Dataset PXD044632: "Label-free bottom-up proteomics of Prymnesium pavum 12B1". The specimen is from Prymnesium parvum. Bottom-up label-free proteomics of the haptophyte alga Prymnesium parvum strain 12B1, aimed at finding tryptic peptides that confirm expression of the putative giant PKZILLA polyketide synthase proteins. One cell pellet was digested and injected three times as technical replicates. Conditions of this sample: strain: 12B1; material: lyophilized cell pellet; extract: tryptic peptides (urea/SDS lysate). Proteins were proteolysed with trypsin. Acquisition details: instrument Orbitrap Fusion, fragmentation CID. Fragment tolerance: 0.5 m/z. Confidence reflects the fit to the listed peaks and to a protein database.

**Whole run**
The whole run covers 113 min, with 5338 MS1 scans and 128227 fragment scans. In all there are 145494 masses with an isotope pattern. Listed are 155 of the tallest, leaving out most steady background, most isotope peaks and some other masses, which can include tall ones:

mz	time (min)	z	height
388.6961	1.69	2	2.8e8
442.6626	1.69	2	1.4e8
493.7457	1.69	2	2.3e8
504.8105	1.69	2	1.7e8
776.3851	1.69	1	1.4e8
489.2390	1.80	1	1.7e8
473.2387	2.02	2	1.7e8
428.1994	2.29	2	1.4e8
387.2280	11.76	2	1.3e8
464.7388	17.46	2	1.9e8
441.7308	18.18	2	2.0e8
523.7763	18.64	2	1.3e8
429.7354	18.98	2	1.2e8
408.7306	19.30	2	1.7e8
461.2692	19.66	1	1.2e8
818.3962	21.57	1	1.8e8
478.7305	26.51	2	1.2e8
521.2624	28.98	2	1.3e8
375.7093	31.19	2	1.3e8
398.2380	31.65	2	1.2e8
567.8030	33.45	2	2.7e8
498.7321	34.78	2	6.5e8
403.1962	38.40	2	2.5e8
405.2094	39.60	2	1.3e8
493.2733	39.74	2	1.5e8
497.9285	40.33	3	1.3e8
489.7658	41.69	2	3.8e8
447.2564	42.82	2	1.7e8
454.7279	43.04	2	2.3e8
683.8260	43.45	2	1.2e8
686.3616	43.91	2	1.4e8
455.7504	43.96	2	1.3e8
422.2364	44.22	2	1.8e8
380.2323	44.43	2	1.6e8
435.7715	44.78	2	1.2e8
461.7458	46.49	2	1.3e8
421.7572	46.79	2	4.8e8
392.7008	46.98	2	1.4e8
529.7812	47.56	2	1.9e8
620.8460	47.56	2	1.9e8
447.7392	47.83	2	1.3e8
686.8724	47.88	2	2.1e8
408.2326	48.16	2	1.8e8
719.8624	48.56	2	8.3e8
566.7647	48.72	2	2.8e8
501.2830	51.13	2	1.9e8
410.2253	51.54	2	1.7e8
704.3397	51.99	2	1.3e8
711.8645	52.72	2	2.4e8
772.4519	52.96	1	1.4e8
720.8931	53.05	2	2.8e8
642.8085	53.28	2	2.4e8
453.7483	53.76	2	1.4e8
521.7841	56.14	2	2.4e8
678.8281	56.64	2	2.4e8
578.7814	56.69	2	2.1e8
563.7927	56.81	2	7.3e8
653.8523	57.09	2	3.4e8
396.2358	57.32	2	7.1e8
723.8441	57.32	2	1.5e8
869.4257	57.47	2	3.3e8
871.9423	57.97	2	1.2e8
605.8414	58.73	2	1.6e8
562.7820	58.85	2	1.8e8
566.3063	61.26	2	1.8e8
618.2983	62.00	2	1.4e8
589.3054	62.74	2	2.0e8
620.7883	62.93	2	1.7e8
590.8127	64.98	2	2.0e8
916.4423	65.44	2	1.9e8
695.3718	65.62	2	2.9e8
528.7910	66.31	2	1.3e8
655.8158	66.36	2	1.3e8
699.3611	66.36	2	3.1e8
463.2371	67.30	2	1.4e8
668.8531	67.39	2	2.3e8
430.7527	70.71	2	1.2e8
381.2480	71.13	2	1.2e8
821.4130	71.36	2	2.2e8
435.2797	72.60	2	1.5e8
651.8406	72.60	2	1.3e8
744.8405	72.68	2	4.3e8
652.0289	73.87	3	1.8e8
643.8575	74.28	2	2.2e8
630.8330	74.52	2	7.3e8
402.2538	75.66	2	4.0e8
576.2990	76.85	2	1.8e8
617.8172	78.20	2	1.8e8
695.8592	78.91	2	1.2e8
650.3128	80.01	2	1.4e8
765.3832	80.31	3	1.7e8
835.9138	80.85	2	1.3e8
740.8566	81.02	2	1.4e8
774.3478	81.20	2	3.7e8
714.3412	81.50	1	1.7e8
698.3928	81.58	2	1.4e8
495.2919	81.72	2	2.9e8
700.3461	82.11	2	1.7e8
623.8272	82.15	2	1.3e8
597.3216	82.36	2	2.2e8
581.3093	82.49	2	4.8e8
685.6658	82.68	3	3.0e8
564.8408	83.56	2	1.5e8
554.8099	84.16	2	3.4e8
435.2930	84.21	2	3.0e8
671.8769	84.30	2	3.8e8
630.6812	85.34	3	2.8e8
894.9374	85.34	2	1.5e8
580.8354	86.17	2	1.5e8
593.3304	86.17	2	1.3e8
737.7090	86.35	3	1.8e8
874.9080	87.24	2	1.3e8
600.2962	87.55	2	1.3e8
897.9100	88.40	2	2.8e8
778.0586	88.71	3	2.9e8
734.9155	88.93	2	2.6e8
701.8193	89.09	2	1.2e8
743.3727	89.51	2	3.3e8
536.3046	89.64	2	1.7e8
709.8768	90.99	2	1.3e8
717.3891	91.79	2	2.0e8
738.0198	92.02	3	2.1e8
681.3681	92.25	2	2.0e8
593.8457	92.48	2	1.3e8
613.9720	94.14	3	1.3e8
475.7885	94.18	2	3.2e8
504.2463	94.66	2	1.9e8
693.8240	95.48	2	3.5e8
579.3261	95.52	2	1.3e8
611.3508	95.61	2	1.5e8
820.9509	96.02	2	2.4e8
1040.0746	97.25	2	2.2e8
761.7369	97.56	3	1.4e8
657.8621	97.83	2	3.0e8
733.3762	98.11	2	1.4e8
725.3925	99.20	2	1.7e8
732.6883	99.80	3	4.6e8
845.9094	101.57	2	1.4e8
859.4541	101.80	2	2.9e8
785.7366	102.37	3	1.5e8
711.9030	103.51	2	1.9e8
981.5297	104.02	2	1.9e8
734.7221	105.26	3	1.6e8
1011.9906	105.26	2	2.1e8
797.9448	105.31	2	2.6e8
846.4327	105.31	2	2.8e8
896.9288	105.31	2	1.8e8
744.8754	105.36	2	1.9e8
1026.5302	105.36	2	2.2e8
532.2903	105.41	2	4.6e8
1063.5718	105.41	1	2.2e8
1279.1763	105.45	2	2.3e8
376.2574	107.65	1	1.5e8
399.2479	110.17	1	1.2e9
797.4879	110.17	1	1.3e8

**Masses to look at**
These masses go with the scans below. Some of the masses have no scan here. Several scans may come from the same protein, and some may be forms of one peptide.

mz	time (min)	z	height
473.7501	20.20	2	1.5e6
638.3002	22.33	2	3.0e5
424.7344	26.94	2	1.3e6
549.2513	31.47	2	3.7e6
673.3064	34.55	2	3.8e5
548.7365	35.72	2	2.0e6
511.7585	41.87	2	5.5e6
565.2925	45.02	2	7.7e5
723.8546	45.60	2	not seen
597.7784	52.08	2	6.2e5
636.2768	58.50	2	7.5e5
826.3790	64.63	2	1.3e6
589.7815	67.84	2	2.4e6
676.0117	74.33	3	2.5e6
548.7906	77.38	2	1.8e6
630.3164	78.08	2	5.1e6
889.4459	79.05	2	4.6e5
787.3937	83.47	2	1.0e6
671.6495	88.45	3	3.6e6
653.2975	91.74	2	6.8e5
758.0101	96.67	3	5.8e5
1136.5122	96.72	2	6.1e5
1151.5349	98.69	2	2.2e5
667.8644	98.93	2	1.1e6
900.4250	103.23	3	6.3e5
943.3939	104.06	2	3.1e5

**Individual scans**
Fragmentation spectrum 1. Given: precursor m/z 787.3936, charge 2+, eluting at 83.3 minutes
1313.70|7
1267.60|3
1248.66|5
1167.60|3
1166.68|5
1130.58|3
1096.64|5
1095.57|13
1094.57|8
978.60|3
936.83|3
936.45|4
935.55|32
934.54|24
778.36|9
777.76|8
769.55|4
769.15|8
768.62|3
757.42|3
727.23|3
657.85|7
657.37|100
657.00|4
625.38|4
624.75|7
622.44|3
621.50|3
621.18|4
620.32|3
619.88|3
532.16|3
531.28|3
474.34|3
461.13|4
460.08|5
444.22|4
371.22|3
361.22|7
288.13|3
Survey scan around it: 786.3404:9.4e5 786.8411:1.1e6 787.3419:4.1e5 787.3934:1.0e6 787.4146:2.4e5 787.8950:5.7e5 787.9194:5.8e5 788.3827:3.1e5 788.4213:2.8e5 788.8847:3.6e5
Interpretation: no confident match

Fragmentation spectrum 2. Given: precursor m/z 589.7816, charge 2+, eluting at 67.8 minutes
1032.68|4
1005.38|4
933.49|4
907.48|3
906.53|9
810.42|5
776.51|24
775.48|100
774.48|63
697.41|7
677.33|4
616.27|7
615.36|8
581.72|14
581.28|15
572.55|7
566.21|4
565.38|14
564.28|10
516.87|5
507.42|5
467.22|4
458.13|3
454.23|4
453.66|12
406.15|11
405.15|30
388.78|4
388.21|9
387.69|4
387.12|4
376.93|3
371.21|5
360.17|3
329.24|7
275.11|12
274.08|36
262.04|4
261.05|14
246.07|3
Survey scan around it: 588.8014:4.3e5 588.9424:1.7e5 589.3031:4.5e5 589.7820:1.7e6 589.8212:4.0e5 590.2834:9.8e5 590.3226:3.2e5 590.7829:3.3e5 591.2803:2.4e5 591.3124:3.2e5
Interpretation: SGEMPLGGGFAR (confidence 0.99)
Protein: RRM domain-containing protein (AB1Y20_016553, A0AB34IBY3)
Ions assigned:
774.48 y8+
274.08 b3+
405.15 b4+
581.72 p-NH3++
453.66 y9++
406.15 b4+ 13C
564.28 y6+
615.36 b6+
507.42 y5+
677.33 y7+
933.49 b10+
387.12 b4-H2O+
387.69 y8++

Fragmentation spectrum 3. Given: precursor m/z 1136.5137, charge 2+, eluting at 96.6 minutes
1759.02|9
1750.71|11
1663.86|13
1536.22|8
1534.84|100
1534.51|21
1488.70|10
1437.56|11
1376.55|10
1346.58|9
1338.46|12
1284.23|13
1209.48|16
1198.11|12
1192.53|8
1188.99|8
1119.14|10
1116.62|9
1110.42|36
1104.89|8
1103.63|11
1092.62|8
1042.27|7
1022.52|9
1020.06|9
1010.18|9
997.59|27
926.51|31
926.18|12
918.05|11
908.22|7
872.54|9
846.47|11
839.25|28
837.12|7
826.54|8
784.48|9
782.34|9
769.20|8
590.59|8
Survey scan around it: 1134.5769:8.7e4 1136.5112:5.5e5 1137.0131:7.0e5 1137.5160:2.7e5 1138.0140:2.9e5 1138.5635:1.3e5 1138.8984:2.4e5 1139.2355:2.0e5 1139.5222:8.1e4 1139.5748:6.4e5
Interpretation: YLMNSEPVEVLASGSC[Carbamidomethyl]C[Carbamidomethyl]IDK (confidence 0.99)
Protein: Inositol 2-dehydrogenase (AB1Y20_012288, A0AB34K2N9)
Ions assigned:
1534.84 y14+
1110.42 y10+
926.51 y8+
839.25 y7+
1209.48 y11+
1663.86 y15+
1338.46 y12+
1750.71 y16+
1437.56 y13+
782.34 y6+
1346.58 b12+
1192.53 y11-NH3+
1092.62 y10-H2O+
908.22 y8-H2O+

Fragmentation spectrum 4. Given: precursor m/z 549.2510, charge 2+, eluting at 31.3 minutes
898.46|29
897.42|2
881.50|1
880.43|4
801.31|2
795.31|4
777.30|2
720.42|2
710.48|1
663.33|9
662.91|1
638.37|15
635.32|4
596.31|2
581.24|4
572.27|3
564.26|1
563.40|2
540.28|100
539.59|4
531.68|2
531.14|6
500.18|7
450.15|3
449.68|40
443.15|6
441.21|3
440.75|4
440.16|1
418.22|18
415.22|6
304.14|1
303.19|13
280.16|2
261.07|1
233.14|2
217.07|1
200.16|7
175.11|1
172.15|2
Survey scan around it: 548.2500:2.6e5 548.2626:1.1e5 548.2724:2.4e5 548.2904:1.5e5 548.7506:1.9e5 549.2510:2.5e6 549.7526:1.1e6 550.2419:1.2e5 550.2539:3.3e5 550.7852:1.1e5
Interpretation: QAPYGYDQR (confidence 0.99)
Protein: Inositol 2-dehydrogenase (AB1Y20_012288, A0AB34K2N9)
Ions assigned:
540.28 p-H2O++
449.68 y7++
898.46 y7+
418.22 y3+
638.37 y5+
303.19 y2+
663.33 b6-NH3+
500.18 b5-NH3+
200.16 b2+
443.15 b4-NH3+
795.31 b7+
581.24 y4+
880.43 y7-H2O+
440.75 y7-H2O++
777.30 b7-H2O+
280.16 b3-NH3+
175.11 y1+
881.50 y7-H2O+ 13C

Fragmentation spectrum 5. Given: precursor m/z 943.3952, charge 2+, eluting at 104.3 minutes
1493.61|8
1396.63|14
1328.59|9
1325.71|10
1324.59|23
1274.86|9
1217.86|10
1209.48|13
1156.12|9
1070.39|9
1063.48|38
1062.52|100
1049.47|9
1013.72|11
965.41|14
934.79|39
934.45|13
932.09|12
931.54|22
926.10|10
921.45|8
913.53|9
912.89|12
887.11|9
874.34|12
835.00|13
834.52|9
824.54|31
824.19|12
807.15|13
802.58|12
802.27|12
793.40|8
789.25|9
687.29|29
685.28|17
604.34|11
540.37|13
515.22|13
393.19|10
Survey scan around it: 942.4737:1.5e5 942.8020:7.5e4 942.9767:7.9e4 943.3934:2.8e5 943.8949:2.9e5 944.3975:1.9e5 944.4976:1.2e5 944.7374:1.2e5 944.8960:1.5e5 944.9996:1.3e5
Interpretation: AFTGNADM[Oxidation]PYDFFMSR (confidence 0.99)
Protein: Inositol 2-dehydrogenase (AB1Y20_012288, A0AB34K2N9)
Ions assigned:
1062.52 y8+
934.79 p-H2O++
1063.48 y8+ 13C
824.54 b8+
687.29 y5+
1324.59 y10+
965.41 y7+
1209.48 y9+
540.37 y4+
802.58 y6+
1325.71 y10+ 13C
393.19 y3+
834.52 y14++
1328.59 b12-H2O+
921.45 b9+
1493.61 b13+

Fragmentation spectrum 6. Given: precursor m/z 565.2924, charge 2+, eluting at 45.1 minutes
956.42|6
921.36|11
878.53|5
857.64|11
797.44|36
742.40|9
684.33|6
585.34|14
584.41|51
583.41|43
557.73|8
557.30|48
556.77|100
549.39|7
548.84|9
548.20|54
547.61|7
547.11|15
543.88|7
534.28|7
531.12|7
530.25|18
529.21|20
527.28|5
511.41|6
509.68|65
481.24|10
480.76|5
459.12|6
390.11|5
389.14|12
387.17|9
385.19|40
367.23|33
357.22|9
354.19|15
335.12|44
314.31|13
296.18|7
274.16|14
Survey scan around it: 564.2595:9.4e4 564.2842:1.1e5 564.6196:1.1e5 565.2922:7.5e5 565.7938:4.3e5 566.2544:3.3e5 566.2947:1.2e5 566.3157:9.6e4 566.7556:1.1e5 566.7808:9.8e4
Interpretation: TGDDGTPVLVR (confidence 0.99)
Protein: cGMP-dependent protein kinase (AB1Y20_001430, A0AB34KDC2)
Ions assigned:
556.77 p-H2O++
583.41 y5+
529.21 b6-H2O+
547.11 b6+
274.16 y2+ or b3+
389.14 b4+
387.17 y3+
684.33 y6+

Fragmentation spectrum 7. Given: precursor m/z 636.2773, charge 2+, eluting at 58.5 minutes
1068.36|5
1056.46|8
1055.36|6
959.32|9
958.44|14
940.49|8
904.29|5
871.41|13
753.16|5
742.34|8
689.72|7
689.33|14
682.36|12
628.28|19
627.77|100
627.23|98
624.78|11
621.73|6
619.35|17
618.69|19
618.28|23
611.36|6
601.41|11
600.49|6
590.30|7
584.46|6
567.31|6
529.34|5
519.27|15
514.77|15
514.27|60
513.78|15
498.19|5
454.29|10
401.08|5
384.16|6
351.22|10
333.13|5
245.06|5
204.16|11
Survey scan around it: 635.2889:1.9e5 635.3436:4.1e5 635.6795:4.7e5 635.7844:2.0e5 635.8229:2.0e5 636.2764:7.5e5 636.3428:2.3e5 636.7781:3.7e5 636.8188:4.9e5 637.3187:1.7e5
Interpretation: QGGASEDEFFGK (confidence 0.99)
Protein: Protein-serine/threonine phosphatase (AB1Y20_019974, A0AB34JW18)
Ions assigned:
627.77 p-H2O++
958.44 y8+
871.41 y7+
204.16 y2+
351.22 y3+
959.32 y8+ 13C
742.34 y6+
940.49 y8-H2O+
384.16 b5-NH3+
498.19 y4+
1068.36 b10+
333.13 y3-H2O+
904.29 b9-NH3+
401.08 b5+

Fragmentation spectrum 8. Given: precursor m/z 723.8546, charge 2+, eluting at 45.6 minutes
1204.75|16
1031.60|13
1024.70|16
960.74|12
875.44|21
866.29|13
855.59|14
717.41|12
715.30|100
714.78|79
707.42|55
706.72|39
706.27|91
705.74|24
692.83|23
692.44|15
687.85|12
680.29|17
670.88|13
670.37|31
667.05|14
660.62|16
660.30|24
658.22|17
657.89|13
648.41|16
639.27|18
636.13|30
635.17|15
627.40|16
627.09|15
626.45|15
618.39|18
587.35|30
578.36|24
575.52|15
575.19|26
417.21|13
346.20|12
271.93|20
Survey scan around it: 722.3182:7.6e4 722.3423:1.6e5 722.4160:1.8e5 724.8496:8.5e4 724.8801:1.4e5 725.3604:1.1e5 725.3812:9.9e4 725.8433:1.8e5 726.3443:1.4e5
Interpretation: no reliable match

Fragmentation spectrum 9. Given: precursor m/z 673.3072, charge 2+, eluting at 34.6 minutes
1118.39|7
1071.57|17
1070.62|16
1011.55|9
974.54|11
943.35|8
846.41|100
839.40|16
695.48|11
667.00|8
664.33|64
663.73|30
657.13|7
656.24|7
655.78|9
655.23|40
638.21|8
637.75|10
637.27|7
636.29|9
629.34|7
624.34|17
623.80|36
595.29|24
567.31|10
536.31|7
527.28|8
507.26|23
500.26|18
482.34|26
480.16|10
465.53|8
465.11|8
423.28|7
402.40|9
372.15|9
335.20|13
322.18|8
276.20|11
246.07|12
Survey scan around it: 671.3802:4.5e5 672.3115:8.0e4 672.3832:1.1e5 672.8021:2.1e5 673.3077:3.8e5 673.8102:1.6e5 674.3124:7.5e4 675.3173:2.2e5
Interpretation: GVAGSQPLEGDC[Carbamidomethyl]R (confidence 0.99)
Protein: Beta-galactosidase (AB1Y20_018926, A0AB34JTP6)
Ions assigned:
846.41 y7+
664.33 p-H2O++
482.34 b6-H2O+
595.29 y11++
507.26 y4+
500.26 b6+
839.40 b9+
335.20 y2+
974.54 y8+
636.29 y5+
1011.55 b11+
372.15 b5+
1118.39 y10+

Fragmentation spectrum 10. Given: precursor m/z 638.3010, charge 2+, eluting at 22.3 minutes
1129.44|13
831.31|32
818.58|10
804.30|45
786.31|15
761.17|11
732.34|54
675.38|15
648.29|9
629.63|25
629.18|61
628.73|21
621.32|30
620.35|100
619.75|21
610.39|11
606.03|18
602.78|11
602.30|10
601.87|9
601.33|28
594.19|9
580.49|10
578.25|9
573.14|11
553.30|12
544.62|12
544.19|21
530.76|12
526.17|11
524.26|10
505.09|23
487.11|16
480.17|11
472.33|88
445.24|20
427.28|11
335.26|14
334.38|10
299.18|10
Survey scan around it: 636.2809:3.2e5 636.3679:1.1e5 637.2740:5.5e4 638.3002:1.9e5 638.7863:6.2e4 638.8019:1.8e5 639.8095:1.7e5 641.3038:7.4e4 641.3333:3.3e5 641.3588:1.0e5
Interpretation: GGTTQVMEPNNK (confidence 0.99)
Protein: cGMP-dependent protein kinase (AB1Y20_001430, A0AB34KDC2)
Ions assigned:
472.33 y4+
629.18 p-H2O++
732.34 y6+
804.30 b8+
831.31 y7+
601.33 y5+
544.19 b6+
445.24 b5+
786.31 b8-H2O+
675.38 b7+
1129.44 b11+
530.76 y9++
480.17 y8++
427.28 b5-H2O+
526.17 b6-H2O+
299.18 b4-H2O+

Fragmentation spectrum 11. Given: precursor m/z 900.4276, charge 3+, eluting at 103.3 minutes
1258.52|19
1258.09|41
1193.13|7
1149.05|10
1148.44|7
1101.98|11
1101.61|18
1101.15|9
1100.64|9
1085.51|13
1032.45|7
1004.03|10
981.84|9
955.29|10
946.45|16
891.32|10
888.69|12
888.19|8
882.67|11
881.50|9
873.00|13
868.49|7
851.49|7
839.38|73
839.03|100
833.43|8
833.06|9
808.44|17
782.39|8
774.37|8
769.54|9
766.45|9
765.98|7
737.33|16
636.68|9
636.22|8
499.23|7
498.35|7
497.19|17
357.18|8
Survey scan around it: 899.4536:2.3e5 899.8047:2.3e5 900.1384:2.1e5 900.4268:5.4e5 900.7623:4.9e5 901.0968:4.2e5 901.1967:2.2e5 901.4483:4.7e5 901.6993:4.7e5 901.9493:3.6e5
Interpretation: ALPTFYDASGLHTEQLFATSEDGTK (confidence 0.90)
Protein: Prolyl endopeptidase (AB1Y20_008671, A0AB34ITX2)
Ions assigned:
839.03 y15++
1258.09 y23++
808.44 y8+ or b7+
737.33 y7+
946.45 y18++ or b17++
1085.51 y20++
873.00 b16++
1004.03 y19++
981.84 b18++
636.22 y6+
782.39 y14++
851.49 a8+
1032.45 b19++

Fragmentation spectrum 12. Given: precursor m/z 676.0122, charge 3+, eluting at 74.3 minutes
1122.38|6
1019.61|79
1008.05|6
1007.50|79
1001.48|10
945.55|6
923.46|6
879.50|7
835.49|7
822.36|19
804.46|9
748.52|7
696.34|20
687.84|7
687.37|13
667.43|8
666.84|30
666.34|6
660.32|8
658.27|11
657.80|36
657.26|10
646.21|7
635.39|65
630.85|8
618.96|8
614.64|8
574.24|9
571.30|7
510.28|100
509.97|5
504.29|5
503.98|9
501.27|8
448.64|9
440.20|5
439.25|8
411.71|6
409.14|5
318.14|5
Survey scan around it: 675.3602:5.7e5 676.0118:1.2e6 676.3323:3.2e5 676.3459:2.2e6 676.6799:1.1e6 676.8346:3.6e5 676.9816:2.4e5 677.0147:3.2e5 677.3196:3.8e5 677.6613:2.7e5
Interpretation: NAHAIDSLGQPSSLPVYTR (confidence 0.90)
Protein: Prolyl endopeptidase (AB1Y20_008671, A0AB34ITX2)
Ions assigned:
510.28 y9++
1019.61 y9+
1007.50 b10+
635.39 y5+
696.34 b14++
822.36 b8+
687.37 b14-H2O++
804.46 b8-H2O+
574.24 y10++
501.27 y9-H2O++
630.85 b13-H2O++
439.25 y3+
879.50 b9+
835.49 y7+
748.52 y6+
411.71 b8++
504.29 b10++
318.14 y5++

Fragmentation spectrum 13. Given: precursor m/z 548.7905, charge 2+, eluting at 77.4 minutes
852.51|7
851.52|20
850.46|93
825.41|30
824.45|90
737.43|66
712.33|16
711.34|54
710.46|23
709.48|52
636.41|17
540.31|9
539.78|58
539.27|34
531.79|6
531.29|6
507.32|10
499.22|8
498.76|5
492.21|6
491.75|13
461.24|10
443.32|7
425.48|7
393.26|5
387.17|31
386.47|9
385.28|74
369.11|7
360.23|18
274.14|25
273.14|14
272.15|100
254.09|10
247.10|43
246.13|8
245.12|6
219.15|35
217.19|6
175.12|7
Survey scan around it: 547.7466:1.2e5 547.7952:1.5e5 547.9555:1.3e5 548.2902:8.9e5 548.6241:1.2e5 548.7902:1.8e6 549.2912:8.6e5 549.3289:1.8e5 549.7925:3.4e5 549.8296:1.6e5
Interpretation: VFLTENFAR (confidence 0.99)
Protein: Protein-serine/threonine phosphatase (AB1Y20_019974, A0AB34JW18)
Ions assigned:
850.46 y7+
737.43 y6+
539.78 p-H2O++
247.10 b2+
219.15 a2+
360.23 b3+
636.41 y5+
461.24 b4+
507.32 y4+
254.09 y4++
499.22 y8++
246.13 y2+
369.11 y6++
443.32 b4-H2O+
175.12 y1+
393.26 y3+

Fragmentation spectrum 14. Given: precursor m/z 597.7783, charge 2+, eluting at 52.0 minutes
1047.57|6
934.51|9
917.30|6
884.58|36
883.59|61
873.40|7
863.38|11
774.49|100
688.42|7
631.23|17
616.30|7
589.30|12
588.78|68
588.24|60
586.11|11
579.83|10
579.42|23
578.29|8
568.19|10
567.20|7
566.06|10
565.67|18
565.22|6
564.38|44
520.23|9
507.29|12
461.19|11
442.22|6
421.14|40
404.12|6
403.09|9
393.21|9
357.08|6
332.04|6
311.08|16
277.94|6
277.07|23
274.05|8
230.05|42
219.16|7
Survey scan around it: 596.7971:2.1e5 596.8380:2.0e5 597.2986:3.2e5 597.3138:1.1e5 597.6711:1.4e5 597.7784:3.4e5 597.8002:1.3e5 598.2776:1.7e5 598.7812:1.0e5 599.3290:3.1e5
Against scan 2, the neutral mass is about 15.99 Da heavier. The peaks in common include that scan's b3+, y5+, y6+ and y8+. Shifted by that mass, divided by the ion's charge: that scan's b4+ to 421.14, b6+ to 631.23, y9++ to 461.19.
Interpretation: SGEM[Oxidation]PLGGGFAR (confidence 0.90)
Protein: RRM domain-containing protein (AB1Y20_016553, A0AB34IBY3)
Ions assigned:
774.49 y8+
588.78 p-H2O++
564.38 y6+
421.14 b4+
631.23 b6+
507.29 y5+
461.19 y9++
403.09 b4-H2O+
393.21 y3+
274.05 b3+
688.42 b7+
565.22 y6+ 13C

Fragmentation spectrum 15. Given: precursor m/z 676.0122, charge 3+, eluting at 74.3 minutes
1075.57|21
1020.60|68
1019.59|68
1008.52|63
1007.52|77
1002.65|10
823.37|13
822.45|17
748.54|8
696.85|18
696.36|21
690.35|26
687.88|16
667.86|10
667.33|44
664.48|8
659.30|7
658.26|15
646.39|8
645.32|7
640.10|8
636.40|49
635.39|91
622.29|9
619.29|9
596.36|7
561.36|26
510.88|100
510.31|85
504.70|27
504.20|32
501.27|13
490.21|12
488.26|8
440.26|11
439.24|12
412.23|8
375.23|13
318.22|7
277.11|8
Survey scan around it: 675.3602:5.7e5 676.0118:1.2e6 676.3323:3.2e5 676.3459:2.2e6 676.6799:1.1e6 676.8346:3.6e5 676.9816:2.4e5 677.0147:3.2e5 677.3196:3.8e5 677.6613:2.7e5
Same precursor as scan 12 and at about the same time. The peaks in common include that scan's b10++, b14++, y3+, y5+, y5++, y6+, y9+ and y9++.
Interpretation: NAHAIDSLGQPSSLPVYTR (confidence 0.99)
Protein: Prolyl endopeptidase (AB1Y20_008671, A0AB34ITX2)
Ions assigned:
635.39 y5+
510.31 y9++
1007.52 b10+
1019.59 y9+
1008.52 b10+ 13C
636.40 y5+ 13C
504.20 b10++
696.36 b14++
822.45 b8+
501.27 y9-H2O++
439.24 y3+
490.21 b5-NH3+
622.29 b6+
748.54 y6+
640.10 b13++
318.22 y5++
596.36 b12++

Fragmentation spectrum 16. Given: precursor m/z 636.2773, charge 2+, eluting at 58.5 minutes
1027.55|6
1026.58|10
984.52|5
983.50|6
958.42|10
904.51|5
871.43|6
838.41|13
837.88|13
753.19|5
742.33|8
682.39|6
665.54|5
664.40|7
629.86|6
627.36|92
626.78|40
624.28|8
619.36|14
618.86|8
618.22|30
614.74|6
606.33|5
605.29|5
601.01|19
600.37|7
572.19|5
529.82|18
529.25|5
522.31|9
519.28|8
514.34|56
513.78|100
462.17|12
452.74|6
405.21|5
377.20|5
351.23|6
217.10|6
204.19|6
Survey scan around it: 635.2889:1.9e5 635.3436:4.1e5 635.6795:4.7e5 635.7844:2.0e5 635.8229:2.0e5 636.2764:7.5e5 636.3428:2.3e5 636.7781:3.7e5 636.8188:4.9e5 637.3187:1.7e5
The same precursor as scan 7 and at about the same time. Recurring here: that scan's y2+, y3+, y6+, y7+ and y8+.
Interpretation: QGGASEDEFFGK (confidence 0.99)
Protein: Protein-serine/threonine phosphatase (AB1Y20_019974, A0AB34JW18)
Ions assigned:
626.78 p-H2O++
958.42 y8+
742.33 y6+
871.43 y7+
351.23 y3+
204.19 y2+
572.19 y11++

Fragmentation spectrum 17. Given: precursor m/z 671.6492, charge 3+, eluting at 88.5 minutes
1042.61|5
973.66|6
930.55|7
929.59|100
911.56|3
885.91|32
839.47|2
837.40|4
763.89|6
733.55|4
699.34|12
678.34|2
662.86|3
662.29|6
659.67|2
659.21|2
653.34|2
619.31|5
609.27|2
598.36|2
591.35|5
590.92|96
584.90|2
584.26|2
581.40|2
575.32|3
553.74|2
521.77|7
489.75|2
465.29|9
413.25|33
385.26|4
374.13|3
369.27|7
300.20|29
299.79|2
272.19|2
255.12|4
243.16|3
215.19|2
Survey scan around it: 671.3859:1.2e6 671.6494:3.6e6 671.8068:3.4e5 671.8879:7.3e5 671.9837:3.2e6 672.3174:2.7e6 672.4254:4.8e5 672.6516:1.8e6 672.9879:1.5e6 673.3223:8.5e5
Interpretation: ELPFEC[Carbamidomethyl]MQGDKPISFSK (confidence 0.90)
Protein: Inositol 2-dehydrogenase (AB1Y20_012288, A0AB34K2N9)
Ions assigned:
590.92 y15+++
413.25 y11+++
885.91 y15++
699.34 y12++
763.89 y13++
619.31 y11++
837.40 y14++
243.16 b2+
598.36 b5-H2O+
581.40 y5+
215.19 a2+
678.34 y6+

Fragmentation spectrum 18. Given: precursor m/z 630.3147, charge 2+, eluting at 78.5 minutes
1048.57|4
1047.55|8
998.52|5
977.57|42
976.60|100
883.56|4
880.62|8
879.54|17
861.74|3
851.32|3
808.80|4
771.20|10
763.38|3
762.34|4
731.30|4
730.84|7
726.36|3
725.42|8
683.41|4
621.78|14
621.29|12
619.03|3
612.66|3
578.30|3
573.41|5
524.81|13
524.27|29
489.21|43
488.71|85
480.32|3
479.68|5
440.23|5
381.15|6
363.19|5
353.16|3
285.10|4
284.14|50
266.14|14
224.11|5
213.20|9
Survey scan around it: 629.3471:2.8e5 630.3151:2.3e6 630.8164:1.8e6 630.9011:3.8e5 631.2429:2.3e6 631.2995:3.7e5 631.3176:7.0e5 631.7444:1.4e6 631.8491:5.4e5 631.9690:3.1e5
Interpretation: DPAPPPFEYVK (confidence 0.85)
Protein: Inositol 2-dehydrogenase (AB1Y20_012288, A0AB34K2N9)
Ions assigned:
976.60 y8+
488.71 y8++
284.14 b3+
977.57 y8+ 13C
524.27 y9++
879.54 y7+
266.14 b3-H2O+
621.29 p-H2O++
213.20 b2+
880.62 y7+ 13C
1047.55 y9+
381.15 b4+
363.19 b4-H2O+
440.23 y7++
1048.57 y9+ 13C
353.16 a4+
851.32 b8+

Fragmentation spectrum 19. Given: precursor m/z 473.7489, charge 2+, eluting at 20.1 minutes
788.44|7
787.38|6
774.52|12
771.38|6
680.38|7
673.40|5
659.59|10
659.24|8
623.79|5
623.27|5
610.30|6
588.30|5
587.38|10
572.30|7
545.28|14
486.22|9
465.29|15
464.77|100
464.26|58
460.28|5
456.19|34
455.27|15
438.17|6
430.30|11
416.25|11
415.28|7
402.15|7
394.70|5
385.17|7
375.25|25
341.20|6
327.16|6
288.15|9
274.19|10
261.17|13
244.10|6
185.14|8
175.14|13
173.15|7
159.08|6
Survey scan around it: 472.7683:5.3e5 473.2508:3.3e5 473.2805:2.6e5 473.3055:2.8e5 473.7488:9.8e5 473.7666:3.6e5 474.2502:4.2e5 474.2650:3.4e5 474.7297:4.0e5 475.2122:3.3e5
Interpretation: TGENAVTVR (confidence 0.99)
Protein: cGMP-dependent protein kinase (AB1Y20_001430, A0AB34KDC2)
Ions assigned:
464.77 p-H2O++
456.19 b5-NH3+
375.25 y3+
455.27 b5-H2O+
545.28 y5+
175.14 y1+
274.19 y2+
659.59 y6+
288.15 b3+
385.17 b4-NH3+
572.30 b6+
402.15 b4+
788.44 y7+
159.08 b2+
771.38 y7-NH3+
394.70 y7++
673.40 b7+

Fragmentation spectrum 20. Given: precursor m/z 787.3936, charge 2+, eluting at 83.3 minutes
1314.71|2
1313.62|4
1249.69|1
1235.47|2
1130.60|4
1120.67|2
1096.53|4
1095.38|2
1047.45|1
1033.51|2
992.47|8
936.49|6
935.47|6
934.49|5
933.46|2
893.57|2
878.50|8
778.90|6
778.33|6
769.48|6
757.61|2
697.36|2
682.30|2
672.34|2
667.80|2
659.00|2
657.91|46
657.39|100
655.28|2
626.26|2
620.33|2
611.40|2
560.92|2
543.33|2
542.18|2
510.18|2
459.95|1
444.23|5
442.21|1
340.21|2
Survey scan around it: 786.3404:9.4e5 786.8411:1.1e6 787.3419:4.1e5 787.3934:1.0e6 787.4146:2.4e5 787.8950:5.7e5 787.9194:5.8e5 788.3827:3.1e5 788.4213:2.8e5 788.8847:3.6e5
Interpretation: FIPPADGGFEVPEAK (confidence 0.80)
Protein: Prolyl endopeptidase (AB1Y20_008671, A0AB34ITX2), if the peptide is right
Ions assigned:
657.39 y13++
778.33 p-H2O++
444.23 y4+
1313.62 y13+
1130.60 b11+
672.34 y6+
1314.71 y13+ 13C

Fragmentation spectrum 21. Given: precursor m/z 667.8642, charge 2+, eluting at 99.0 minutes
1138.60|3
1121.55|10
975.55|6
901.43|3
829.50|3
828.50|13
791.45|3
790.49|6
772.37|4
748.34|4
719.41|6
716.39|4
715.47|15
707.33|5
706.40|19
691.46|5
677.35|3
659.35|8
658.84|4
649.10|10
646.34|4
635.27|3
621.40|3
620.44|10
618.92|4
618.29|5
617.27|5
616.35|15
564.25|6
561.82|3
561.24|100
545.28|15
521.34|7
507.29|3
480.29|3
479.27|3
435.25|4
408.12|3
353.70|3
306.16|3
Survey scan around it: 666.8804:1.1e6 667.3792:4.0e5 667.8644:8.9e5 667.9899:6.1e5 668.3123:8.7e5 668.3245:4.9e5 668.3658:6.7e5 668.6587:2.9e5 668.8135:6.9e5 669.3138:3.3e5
Interpretation: VPYFLVAPAAMR (confidence 0.99)
Protein: Prolyl endopeptidase (AB1Y20_008671, A0AB34ITX2)
Ions assigned:
616.35 y6+
715.47 y7+
545.28 y5+
828.50 y8+
1121.55 y10-NH3+
620.44 b5+
719.41 b6+
975.55 y9+
790.49 b7+
617.27 y6+ 13C
691.46 a6+
772.37 b7-H2O+
716.39 y7+ 13C
658.84 p-H2O++
306.16 y2+
507.29 b4+
479.27 a4+
791.45 b7+ 13C
829.50 y8+ 13C
621.40 b5+ 13C
1138.60 y10+

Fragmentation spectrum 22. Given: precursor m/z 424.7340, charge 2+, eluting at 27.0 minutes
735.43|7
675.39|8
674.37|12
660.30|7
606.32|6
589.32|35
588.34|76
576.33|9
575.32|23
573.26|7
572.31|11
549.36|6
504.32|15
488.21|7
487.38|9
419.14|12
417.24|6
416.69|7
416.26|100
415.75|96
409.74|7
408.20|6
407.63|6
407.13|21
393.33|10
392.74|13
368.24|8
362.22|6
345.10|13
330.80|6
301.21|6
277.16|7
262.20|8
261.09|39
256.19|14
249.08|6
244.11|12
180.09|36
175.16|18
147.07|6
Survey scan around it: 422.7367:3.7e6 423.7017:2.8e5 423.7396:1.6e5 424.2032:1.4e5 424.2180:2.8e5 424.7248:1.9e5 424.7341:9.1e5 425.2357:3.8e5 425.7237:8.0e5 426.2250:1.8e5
Interpretation: LM[Oxidation]TALQR (confidence 0.80)
Protein: Inositol 2-dehydrogenase (AB1Y20_012288, A0AB34K2N9), if the peptide is right
Ions assigned:
415.75 p-H2O++
588.34 y5+
261.09 b2+
589.32 y5+ 13C
175.16 y1+
244.11 y4++ or b2-NH3+
674.37 b6+
487.38 y4+
368.24 y6++
735.43 y6+
362.22 b3+

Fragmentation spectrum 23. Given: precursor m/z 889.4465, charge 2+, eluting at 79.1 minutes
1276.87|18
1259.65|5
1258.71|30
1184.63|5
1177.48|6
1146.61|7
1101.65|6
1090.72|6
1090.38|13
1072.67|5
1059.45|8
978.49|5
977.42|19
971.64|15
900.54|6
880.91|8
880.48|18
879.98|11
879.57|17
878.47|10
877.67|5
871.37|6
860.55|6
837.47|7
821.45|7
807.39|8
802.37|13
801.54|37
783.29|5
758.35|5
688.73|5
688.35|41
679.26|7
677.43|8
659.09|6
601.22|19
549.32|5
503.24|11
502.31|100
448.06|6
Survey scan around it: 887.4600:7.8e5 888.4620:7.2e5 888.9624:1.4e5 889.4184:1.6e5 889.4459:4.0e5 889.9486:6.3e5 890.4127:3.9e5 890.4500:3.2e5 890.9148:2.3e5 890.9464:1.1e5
Interpretation: YVADTEGAAVLSVPTER (confidence 0.99)
Protein: cGMP-dependent protein kinase (AB1Y20_001430, A0AB34KDC2)
Ions assigned:
502.31 y4+
688.35 y6+
801.54 y7+
1258.71 b13-H2O+
601.22 y5+
977.42 b10+
880.48 p-H2O++
1276.87 b13+
971.64 y9+
802.37 y7+ 13C
1090.38 b11+
503.24 y4+ 13C
878.47 b9+
807.39 b8+
679.26 b6+
1177.48 b12+
860.55 b9-H2O+
900.54 y8+
978.49 b10+ 13C
1259.65 b13-H2O+ 13C
758.35 y15++
1072.67 b11-H2O+

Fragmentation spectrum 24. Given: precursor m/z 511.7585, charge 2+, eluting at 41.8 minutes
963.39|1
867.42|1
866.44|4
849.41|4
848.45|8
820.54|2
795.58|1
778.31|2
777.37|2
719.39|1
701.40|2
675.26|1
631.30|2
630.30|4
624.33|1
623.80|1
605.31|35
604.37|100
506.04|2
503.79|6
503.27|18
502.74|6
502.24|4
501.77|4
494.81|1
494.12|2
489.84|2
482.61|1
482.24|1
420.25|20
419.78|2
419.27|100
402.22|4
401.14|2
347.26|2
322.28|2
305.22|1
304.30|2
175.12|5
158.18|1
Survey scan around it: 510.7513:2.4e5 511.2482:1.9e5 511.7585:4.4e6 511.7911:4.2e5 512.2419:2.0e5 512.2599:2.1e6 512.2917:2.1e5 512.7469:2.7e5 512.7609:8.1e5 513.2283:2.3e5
Interpretation: RFDPNFAR (confidence 0.99)
Protein: Inositol 2-dehydrogenase (AB1Y20_012288, A0AB34K2N9)
Ions assigned:
604.37 y5+
419.27 b3+
605.31 y5+ 13C
848.45 b7+
502.74 p-H2O++
175.12 y1+
402.22 b3-NH3+
630.30 b5+
866.44 y7+
701.40 y6-H2O+
777.37 b6+
304.30 b2+
867.42 y7+ 13C

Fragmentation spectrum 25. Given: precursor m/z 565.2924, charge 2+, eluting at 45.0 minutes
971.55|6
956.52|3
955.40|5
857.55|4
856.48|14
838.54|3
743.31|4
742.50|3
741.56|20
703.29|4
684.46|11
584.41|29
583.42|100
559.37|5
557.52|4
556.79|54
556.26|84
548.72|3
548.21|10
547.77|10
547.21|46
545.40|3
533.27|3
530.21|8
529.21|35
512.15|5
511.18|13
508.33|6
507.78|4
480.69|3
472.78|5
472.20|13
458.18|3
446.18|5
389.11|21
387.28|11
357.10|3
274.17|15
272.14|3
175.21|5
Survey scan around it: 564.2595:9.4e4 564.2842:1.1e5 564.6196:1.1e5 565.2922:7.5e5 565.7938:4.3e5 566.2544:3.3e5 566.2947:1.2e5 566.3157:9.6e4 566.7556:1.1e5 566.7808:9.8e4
The same precursor as scan 6 and at about the same time. Recurring here: scan 6's b4+, b6+, y3+, y5+ and y6+.
Interpretation: TGDDGTPVLVR (confidence 0.99)
Protein: cGMP-dependent protein kinase (AB1Y20_001430, A0AB34KDC2)
Ions assigned:
583.42 y5+
556.26 p-H2O++
547.21 b6+
529.21 b6-H2O+
584.41 y5+ 13C
389.11 b4+
741.56 y7+
274.17 b3+ or y2+
856.48 y8+
387.28 y3+
684.46 y6+
530.21 b6-H2O+ 13C
971.55 y9+
175.21 y1+
955.40 b10+
446.18 b5+
743.31 b8+
857.55 y8+ 13C
956.52 b10+ 13C
742.50 y7+ 13C

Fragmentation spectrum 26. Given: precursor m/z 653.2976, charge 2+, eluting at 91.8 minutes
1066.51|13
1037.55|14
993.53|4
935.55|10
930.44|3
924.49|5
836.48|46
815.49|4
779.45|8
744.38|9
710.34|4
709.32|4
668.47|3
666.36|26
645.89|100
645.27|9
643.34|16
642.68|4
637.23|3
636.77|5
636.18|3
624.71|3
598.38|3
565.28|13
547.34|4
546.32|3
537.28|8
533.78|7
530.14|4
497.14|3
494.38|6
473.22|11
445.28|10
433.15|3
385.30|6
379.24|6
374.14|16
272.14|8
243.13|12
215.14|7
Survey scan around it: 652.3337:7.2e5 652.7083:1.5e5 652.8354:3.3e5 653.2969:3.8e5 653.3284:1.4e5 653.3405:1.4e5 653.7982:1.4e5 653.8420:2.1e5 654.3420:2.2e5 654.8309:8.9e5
Interpretation: none found

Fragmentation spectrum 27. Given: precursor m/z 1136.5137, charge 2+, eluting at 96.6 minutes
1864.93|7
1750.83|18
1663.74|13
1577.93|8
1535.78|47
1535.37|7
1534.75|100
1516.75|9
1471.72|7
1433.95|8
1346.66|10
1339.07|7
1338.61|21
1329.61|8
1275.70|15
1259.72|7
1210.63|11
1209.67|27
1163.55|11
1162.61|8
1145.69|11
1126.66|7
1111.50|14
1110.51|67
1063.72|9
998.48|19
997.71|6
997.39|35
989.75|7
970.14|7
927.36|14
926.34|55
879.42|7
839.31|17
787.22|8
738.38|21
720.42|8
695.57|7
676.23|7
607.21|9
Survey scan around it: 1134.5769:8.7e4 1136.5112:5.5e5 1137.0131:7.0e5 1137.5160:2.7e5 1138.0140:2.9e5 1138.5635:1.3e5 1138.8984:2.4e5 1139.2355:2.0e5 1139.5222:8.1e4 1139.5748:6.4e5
The same precursor as scan 3 and at about the same time. The peaks in common include scan 3's y7+, y8+, y10+, y11+, y12+, y14+, y15+ and y16+.
Interpretation: YLMNSEPVEVLASGSC[Carbamidomethyl]C[Carbamidomethyl]IDK (confidence 0.99)
Protein: Inositol 2-dehydrogenase (AB1Y20_012288, A0AB34K2N9)
Ions assigned:
1534.75 y14+
1110.51 y10+
926.34 y8+
997.39 y9+
1209.67 y11+
1338.61 y12+
738.38 b6+
1750.83 y16+
839.31 y7+
1275.70 b11+
927.36 y8+ 13C
1111.50 y10+ 13C
1663.74 y15+
1210.63 y11+ 13C
1346.66 b12+
1516.75 y14-H2O+
1162.61 b10+
1329.61 b12-NH3+
720.42 b6-H2O+
1577.93 b15+
1864.93 y17+

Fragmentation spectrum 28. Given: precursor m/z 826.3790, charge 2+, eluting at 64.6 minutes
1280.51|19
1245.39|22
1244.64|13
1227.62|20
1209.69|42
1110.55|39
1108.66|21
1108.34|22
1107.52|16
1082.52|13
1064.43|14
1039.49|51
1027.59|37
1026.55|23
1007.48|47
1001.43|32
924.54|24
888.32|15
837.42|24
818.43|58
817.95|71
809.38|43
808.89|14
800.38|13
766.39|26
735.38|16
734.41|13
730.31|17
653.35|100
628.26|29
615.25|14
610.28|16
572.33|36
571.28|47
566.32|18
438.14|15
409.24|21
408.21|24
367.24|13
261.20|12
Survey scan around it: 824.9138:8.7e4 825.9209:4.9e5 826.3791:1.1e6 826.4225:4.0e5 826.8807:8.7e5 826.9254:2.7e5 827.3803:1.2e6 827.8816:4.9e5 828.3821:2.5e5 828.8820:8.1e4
Interpretation: SAVDATTGNTYYFNK (confidence 0.90)
Protein: WW domain-containing protein (AB1Y20_001848, A0AB34KCJ4)
Ions assigned:
571.28 y4+
628.26 b7-H2O+
408.21 y3+
1227.62 b12-NH3+
1107.52 y9+
1064.43 b11-NH3+
1244.64 b12+
800.38 b9-NH3+
734.41 y5+
261.20 y2+

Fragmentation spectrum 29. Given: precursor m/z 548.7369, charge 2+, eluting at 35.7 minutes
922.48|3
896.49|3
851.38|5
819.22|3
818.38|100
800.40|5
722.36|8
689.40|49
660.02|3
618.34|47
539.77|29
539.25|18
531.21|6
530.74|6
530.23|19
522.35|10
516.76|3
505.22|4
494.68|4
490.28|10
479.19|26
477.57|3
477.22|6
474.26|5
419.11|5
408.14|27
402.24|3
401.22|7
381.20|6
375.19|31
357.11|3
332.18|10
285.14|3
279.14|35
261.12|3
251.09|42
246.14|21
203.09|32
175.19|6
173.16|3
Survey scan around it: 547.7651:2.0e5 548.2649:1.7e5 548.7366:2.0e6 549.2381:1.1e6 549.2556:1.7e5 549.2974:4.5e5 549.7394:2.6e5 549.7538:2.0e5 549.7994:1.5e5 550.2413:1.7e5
Interpretation: FMEAAGDEAR (confidence 0.99)
Protein: Prolyl endopeptidase (AB1Y20_008671, A0AB34ITX2)
Ions assigned:
818.38 y8+
689.40 y7+
618.34 y6+
251.09 a2+
279.14 b2+
375.19 y3+
539.77 p-H2O++
408.14 b3+
479.19 b4+
246.14 y2+
530.23 y5-NH3+
522.35 a5+
490.28 y4+
722.36 b7+
175.19 y1+
851.38 b8+
800.40 y8-H2O+
922.48 b9+
261.12 b2-H2O+
819.22 y8+ 13C

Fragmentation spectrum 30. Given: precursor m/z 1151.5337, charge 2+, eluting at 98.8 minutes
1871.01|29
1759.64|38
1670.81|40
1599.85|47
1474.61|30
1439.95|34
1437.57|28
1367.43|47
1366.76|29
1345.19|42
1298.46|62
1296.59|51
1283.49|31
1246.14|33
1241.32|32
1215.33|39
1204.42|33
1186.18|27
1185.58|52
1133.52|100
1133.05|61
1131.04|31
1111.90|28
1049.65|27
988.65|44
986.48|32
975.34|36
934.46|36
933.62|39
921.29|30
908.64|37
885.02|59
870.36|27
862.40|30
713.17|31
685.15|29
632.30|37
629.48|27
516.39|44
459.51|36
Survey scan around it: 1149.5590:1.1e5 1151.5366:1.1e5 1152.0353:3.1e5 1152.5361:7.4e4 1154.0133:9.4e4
Interpretation: SEETNAAATELYETYLGPQSK (confidence 0.90)
Protein: cGMP-dependent protein kinase (AB1Y20_001430, A0AB34KDC2)
Ions assigned:
1298.46 y11+
1185.58 y10+
1599.85 y14+
516.39 y5+
1670.81 y15+
632.30 b6+
459.51 y4+
986.48 b10-H2O+
862.40 y16-H2O++
685.15 b7-H2O+
629.48 y6+

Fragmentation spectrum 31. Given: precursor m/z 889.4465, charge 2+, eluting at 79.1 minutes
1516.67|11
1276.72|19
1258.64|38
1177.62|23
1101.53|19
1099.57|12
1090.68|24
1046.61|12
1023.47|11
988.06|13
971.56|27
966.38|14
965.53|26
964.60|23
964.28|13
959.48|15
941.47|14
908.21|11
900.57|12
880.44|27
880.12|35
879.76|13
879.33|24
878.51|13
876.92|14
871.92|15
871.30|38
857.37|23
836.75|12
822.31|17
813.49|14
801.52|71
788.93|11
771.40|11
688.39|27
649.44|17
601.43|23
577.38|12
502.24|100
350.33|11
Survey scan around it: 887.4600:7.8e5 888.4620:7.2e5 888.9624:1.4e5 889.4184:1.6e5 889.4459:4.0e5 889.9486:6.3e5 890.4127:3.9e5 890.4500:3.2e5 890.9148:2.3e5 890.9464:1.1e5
Same precursor as scan 23 and at about the same time. The peaks in common include that scan's b12+, b13+, y4+, y5+, y6+, y7+, y8+ and y9+.
Interpretation: YVADTEGAAVLSVPTER (confidence 0.90)
Protein: cGMP-dependent protein kinase (AB1Y20_001430, A0AB34KDC2)
Ions assigned:
502.24 y4+
801.52 y7+
1258.64 b13-H2O+
880.12 p-H2O++
971.56 y9+
688.39 y6+
1090.68 b11+
601.43 y5+
1177.62 b12+
1276.72 b13+
959.48 b10-H2O+
878.51 b9+
900.57 y8+
1099.57 y11+

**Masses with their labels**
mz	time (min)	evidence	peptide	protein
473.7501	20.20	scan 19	TGENAVTVR	cGMP-dependent protein kinase (A0AB34KDC2)
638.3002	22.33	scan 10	GGTTQVMEPNNK	cGMP-dependent protein kinase (A0AB34KDC2)
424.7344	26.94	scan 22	LM[Oxidation]TALQR (uncertain)	Inositol 2-dehydrogenase (A0AB34K2N9), if the peptide is right
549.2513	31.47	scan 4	QAPYGYDQR	Inositol 2-dehydrogenase (A0AB34K2N9)
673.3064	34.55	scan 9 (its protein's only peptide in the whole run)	GVAGSQPLEGDC[Carbamidomethyl]R	Beta-galactosidase (A0AB34JTP6) (rests on one peptide)
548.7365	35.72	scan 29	FMEAAGDEAR	Prolyl endopeptidase (A0AB34ITX2)
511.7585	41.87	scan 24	RFDPNFAR	Inositol 2-dehydrogenase (A0AB34K2N9)
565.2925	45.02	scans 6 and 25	TGDDGTPVLVR	cGMP-dependent protein kinase (A0AB34KDC2)
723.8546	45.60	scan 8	not assigned	-
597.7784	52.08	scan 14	SGEM[Oxidation]PLGGGFAR	RRM domain-containing protein (A0AB34IBY3)
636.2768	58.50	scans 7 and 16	QGGASEDEFFGK	Protein-serine/threonine phosphatase (A0AB34JW18)
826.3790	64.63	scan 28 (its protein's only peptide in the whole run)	SAVDATTGNTYYFNK	WW domain-containing protein (A0AB34KCJ4) (rests on one peptide)
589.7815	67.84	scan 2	SGEMPLGGGFAR	RRM domain-containing protein (A0AB34IBY3)
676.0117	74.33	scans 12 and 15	NAHAIDSLGQPSSLPVYTR	Prolyl endopeptidase (A0AB34ITX2)
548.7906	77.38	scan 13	VFLTENFAR	Protein-serine/threonine phosphatase (A0AB34JW18)
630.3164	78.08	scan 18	DPAPPPFEYVK	Inositol 2-dehydrogenase (A0AB34K2N9)
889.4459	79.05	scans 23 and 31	YVADTEGAAVLSVPTER	cGMP-dependent protein kinase (A0AB34KDC2)
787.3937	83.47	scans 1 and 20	FIPPADGGFEVPEAK (uncertain)	Prolyl endopeptidase (A0AB34ITX2), if the peptide is right
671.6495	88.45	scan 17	ELPFEC[Carbamidomethyl]MQGDKPISFSK	Inositol 2-dehydrogenase (A0AB34K2N9)
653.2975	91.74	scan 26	not assigned	-
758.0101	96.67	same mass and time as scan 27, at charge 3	YLMNSEPVEVLASGSC[Carbamidomethyl]C[Carbamidomethyl]IDK	Inositol 2-dehydrogenase (A0AB34K2N9)
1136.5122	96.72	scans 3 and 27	YLMNSEPVEVLASGSC[Carbamidomethyl]C[Carbamidomethyl]IDK	Inositol 2-dehydrogenase (A0AB34K2N9)
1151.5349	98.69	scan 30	SEETNAAATELYETYLGPQSK	cGMP-dependent protein kinase (A0AB34KDC2)
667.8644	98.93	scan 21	VPYFLVAPAAMR	Prolyl endopeptidase (A0AB34ITX2)
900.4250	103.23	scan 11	ALPTFYDASGLHTEQLFATSEDGTK	Prolyl endopeptidase (A0AB34ITX2)
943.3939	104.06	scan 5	AFTGNADM[Oxidation]PYDFFMSR	Inositol 2-dehydrogenase (A0AB34K2N9)

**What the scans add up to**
- Scans 3, 4, 5, 17, 18, 24 and 27: 6 peptides of Inositol 2-dehydrogenase (AB1Y20_012288, A0AB34K2N9). These scans cover residues 201-208, 230-240, 259-278, 311-319, 345-360 and 426-442 of its 466 residues. Scan 22 may belong here too.
- Scans 6, 10, 19, 23, 25, 30 and 31: 5 peptides of cGMP-dependent protein kinase (AB1Y20_001430, A0AB34KDC2). These scans cover residues 231-247, 428-439, 604-612, 656-676 and 697-707 of its 1133 residues.
- Scans 7, 13 and 16: 2 peptides of Protein-serine/threonine phosphatase (AB1Y20_019974, A0AB34JW18). These scans cover residues 89-100 and 283-291 of its 587 residues.
- Scans 11, 12, 15, 21 and 29: 4 peptides of Prolyl endopeptidase (AB1Y20_008671, A0AB34ITX2). These scans cover residues 68-86, 344-353 and 457-493 of its 776 residues. Scan 20 may belong here too.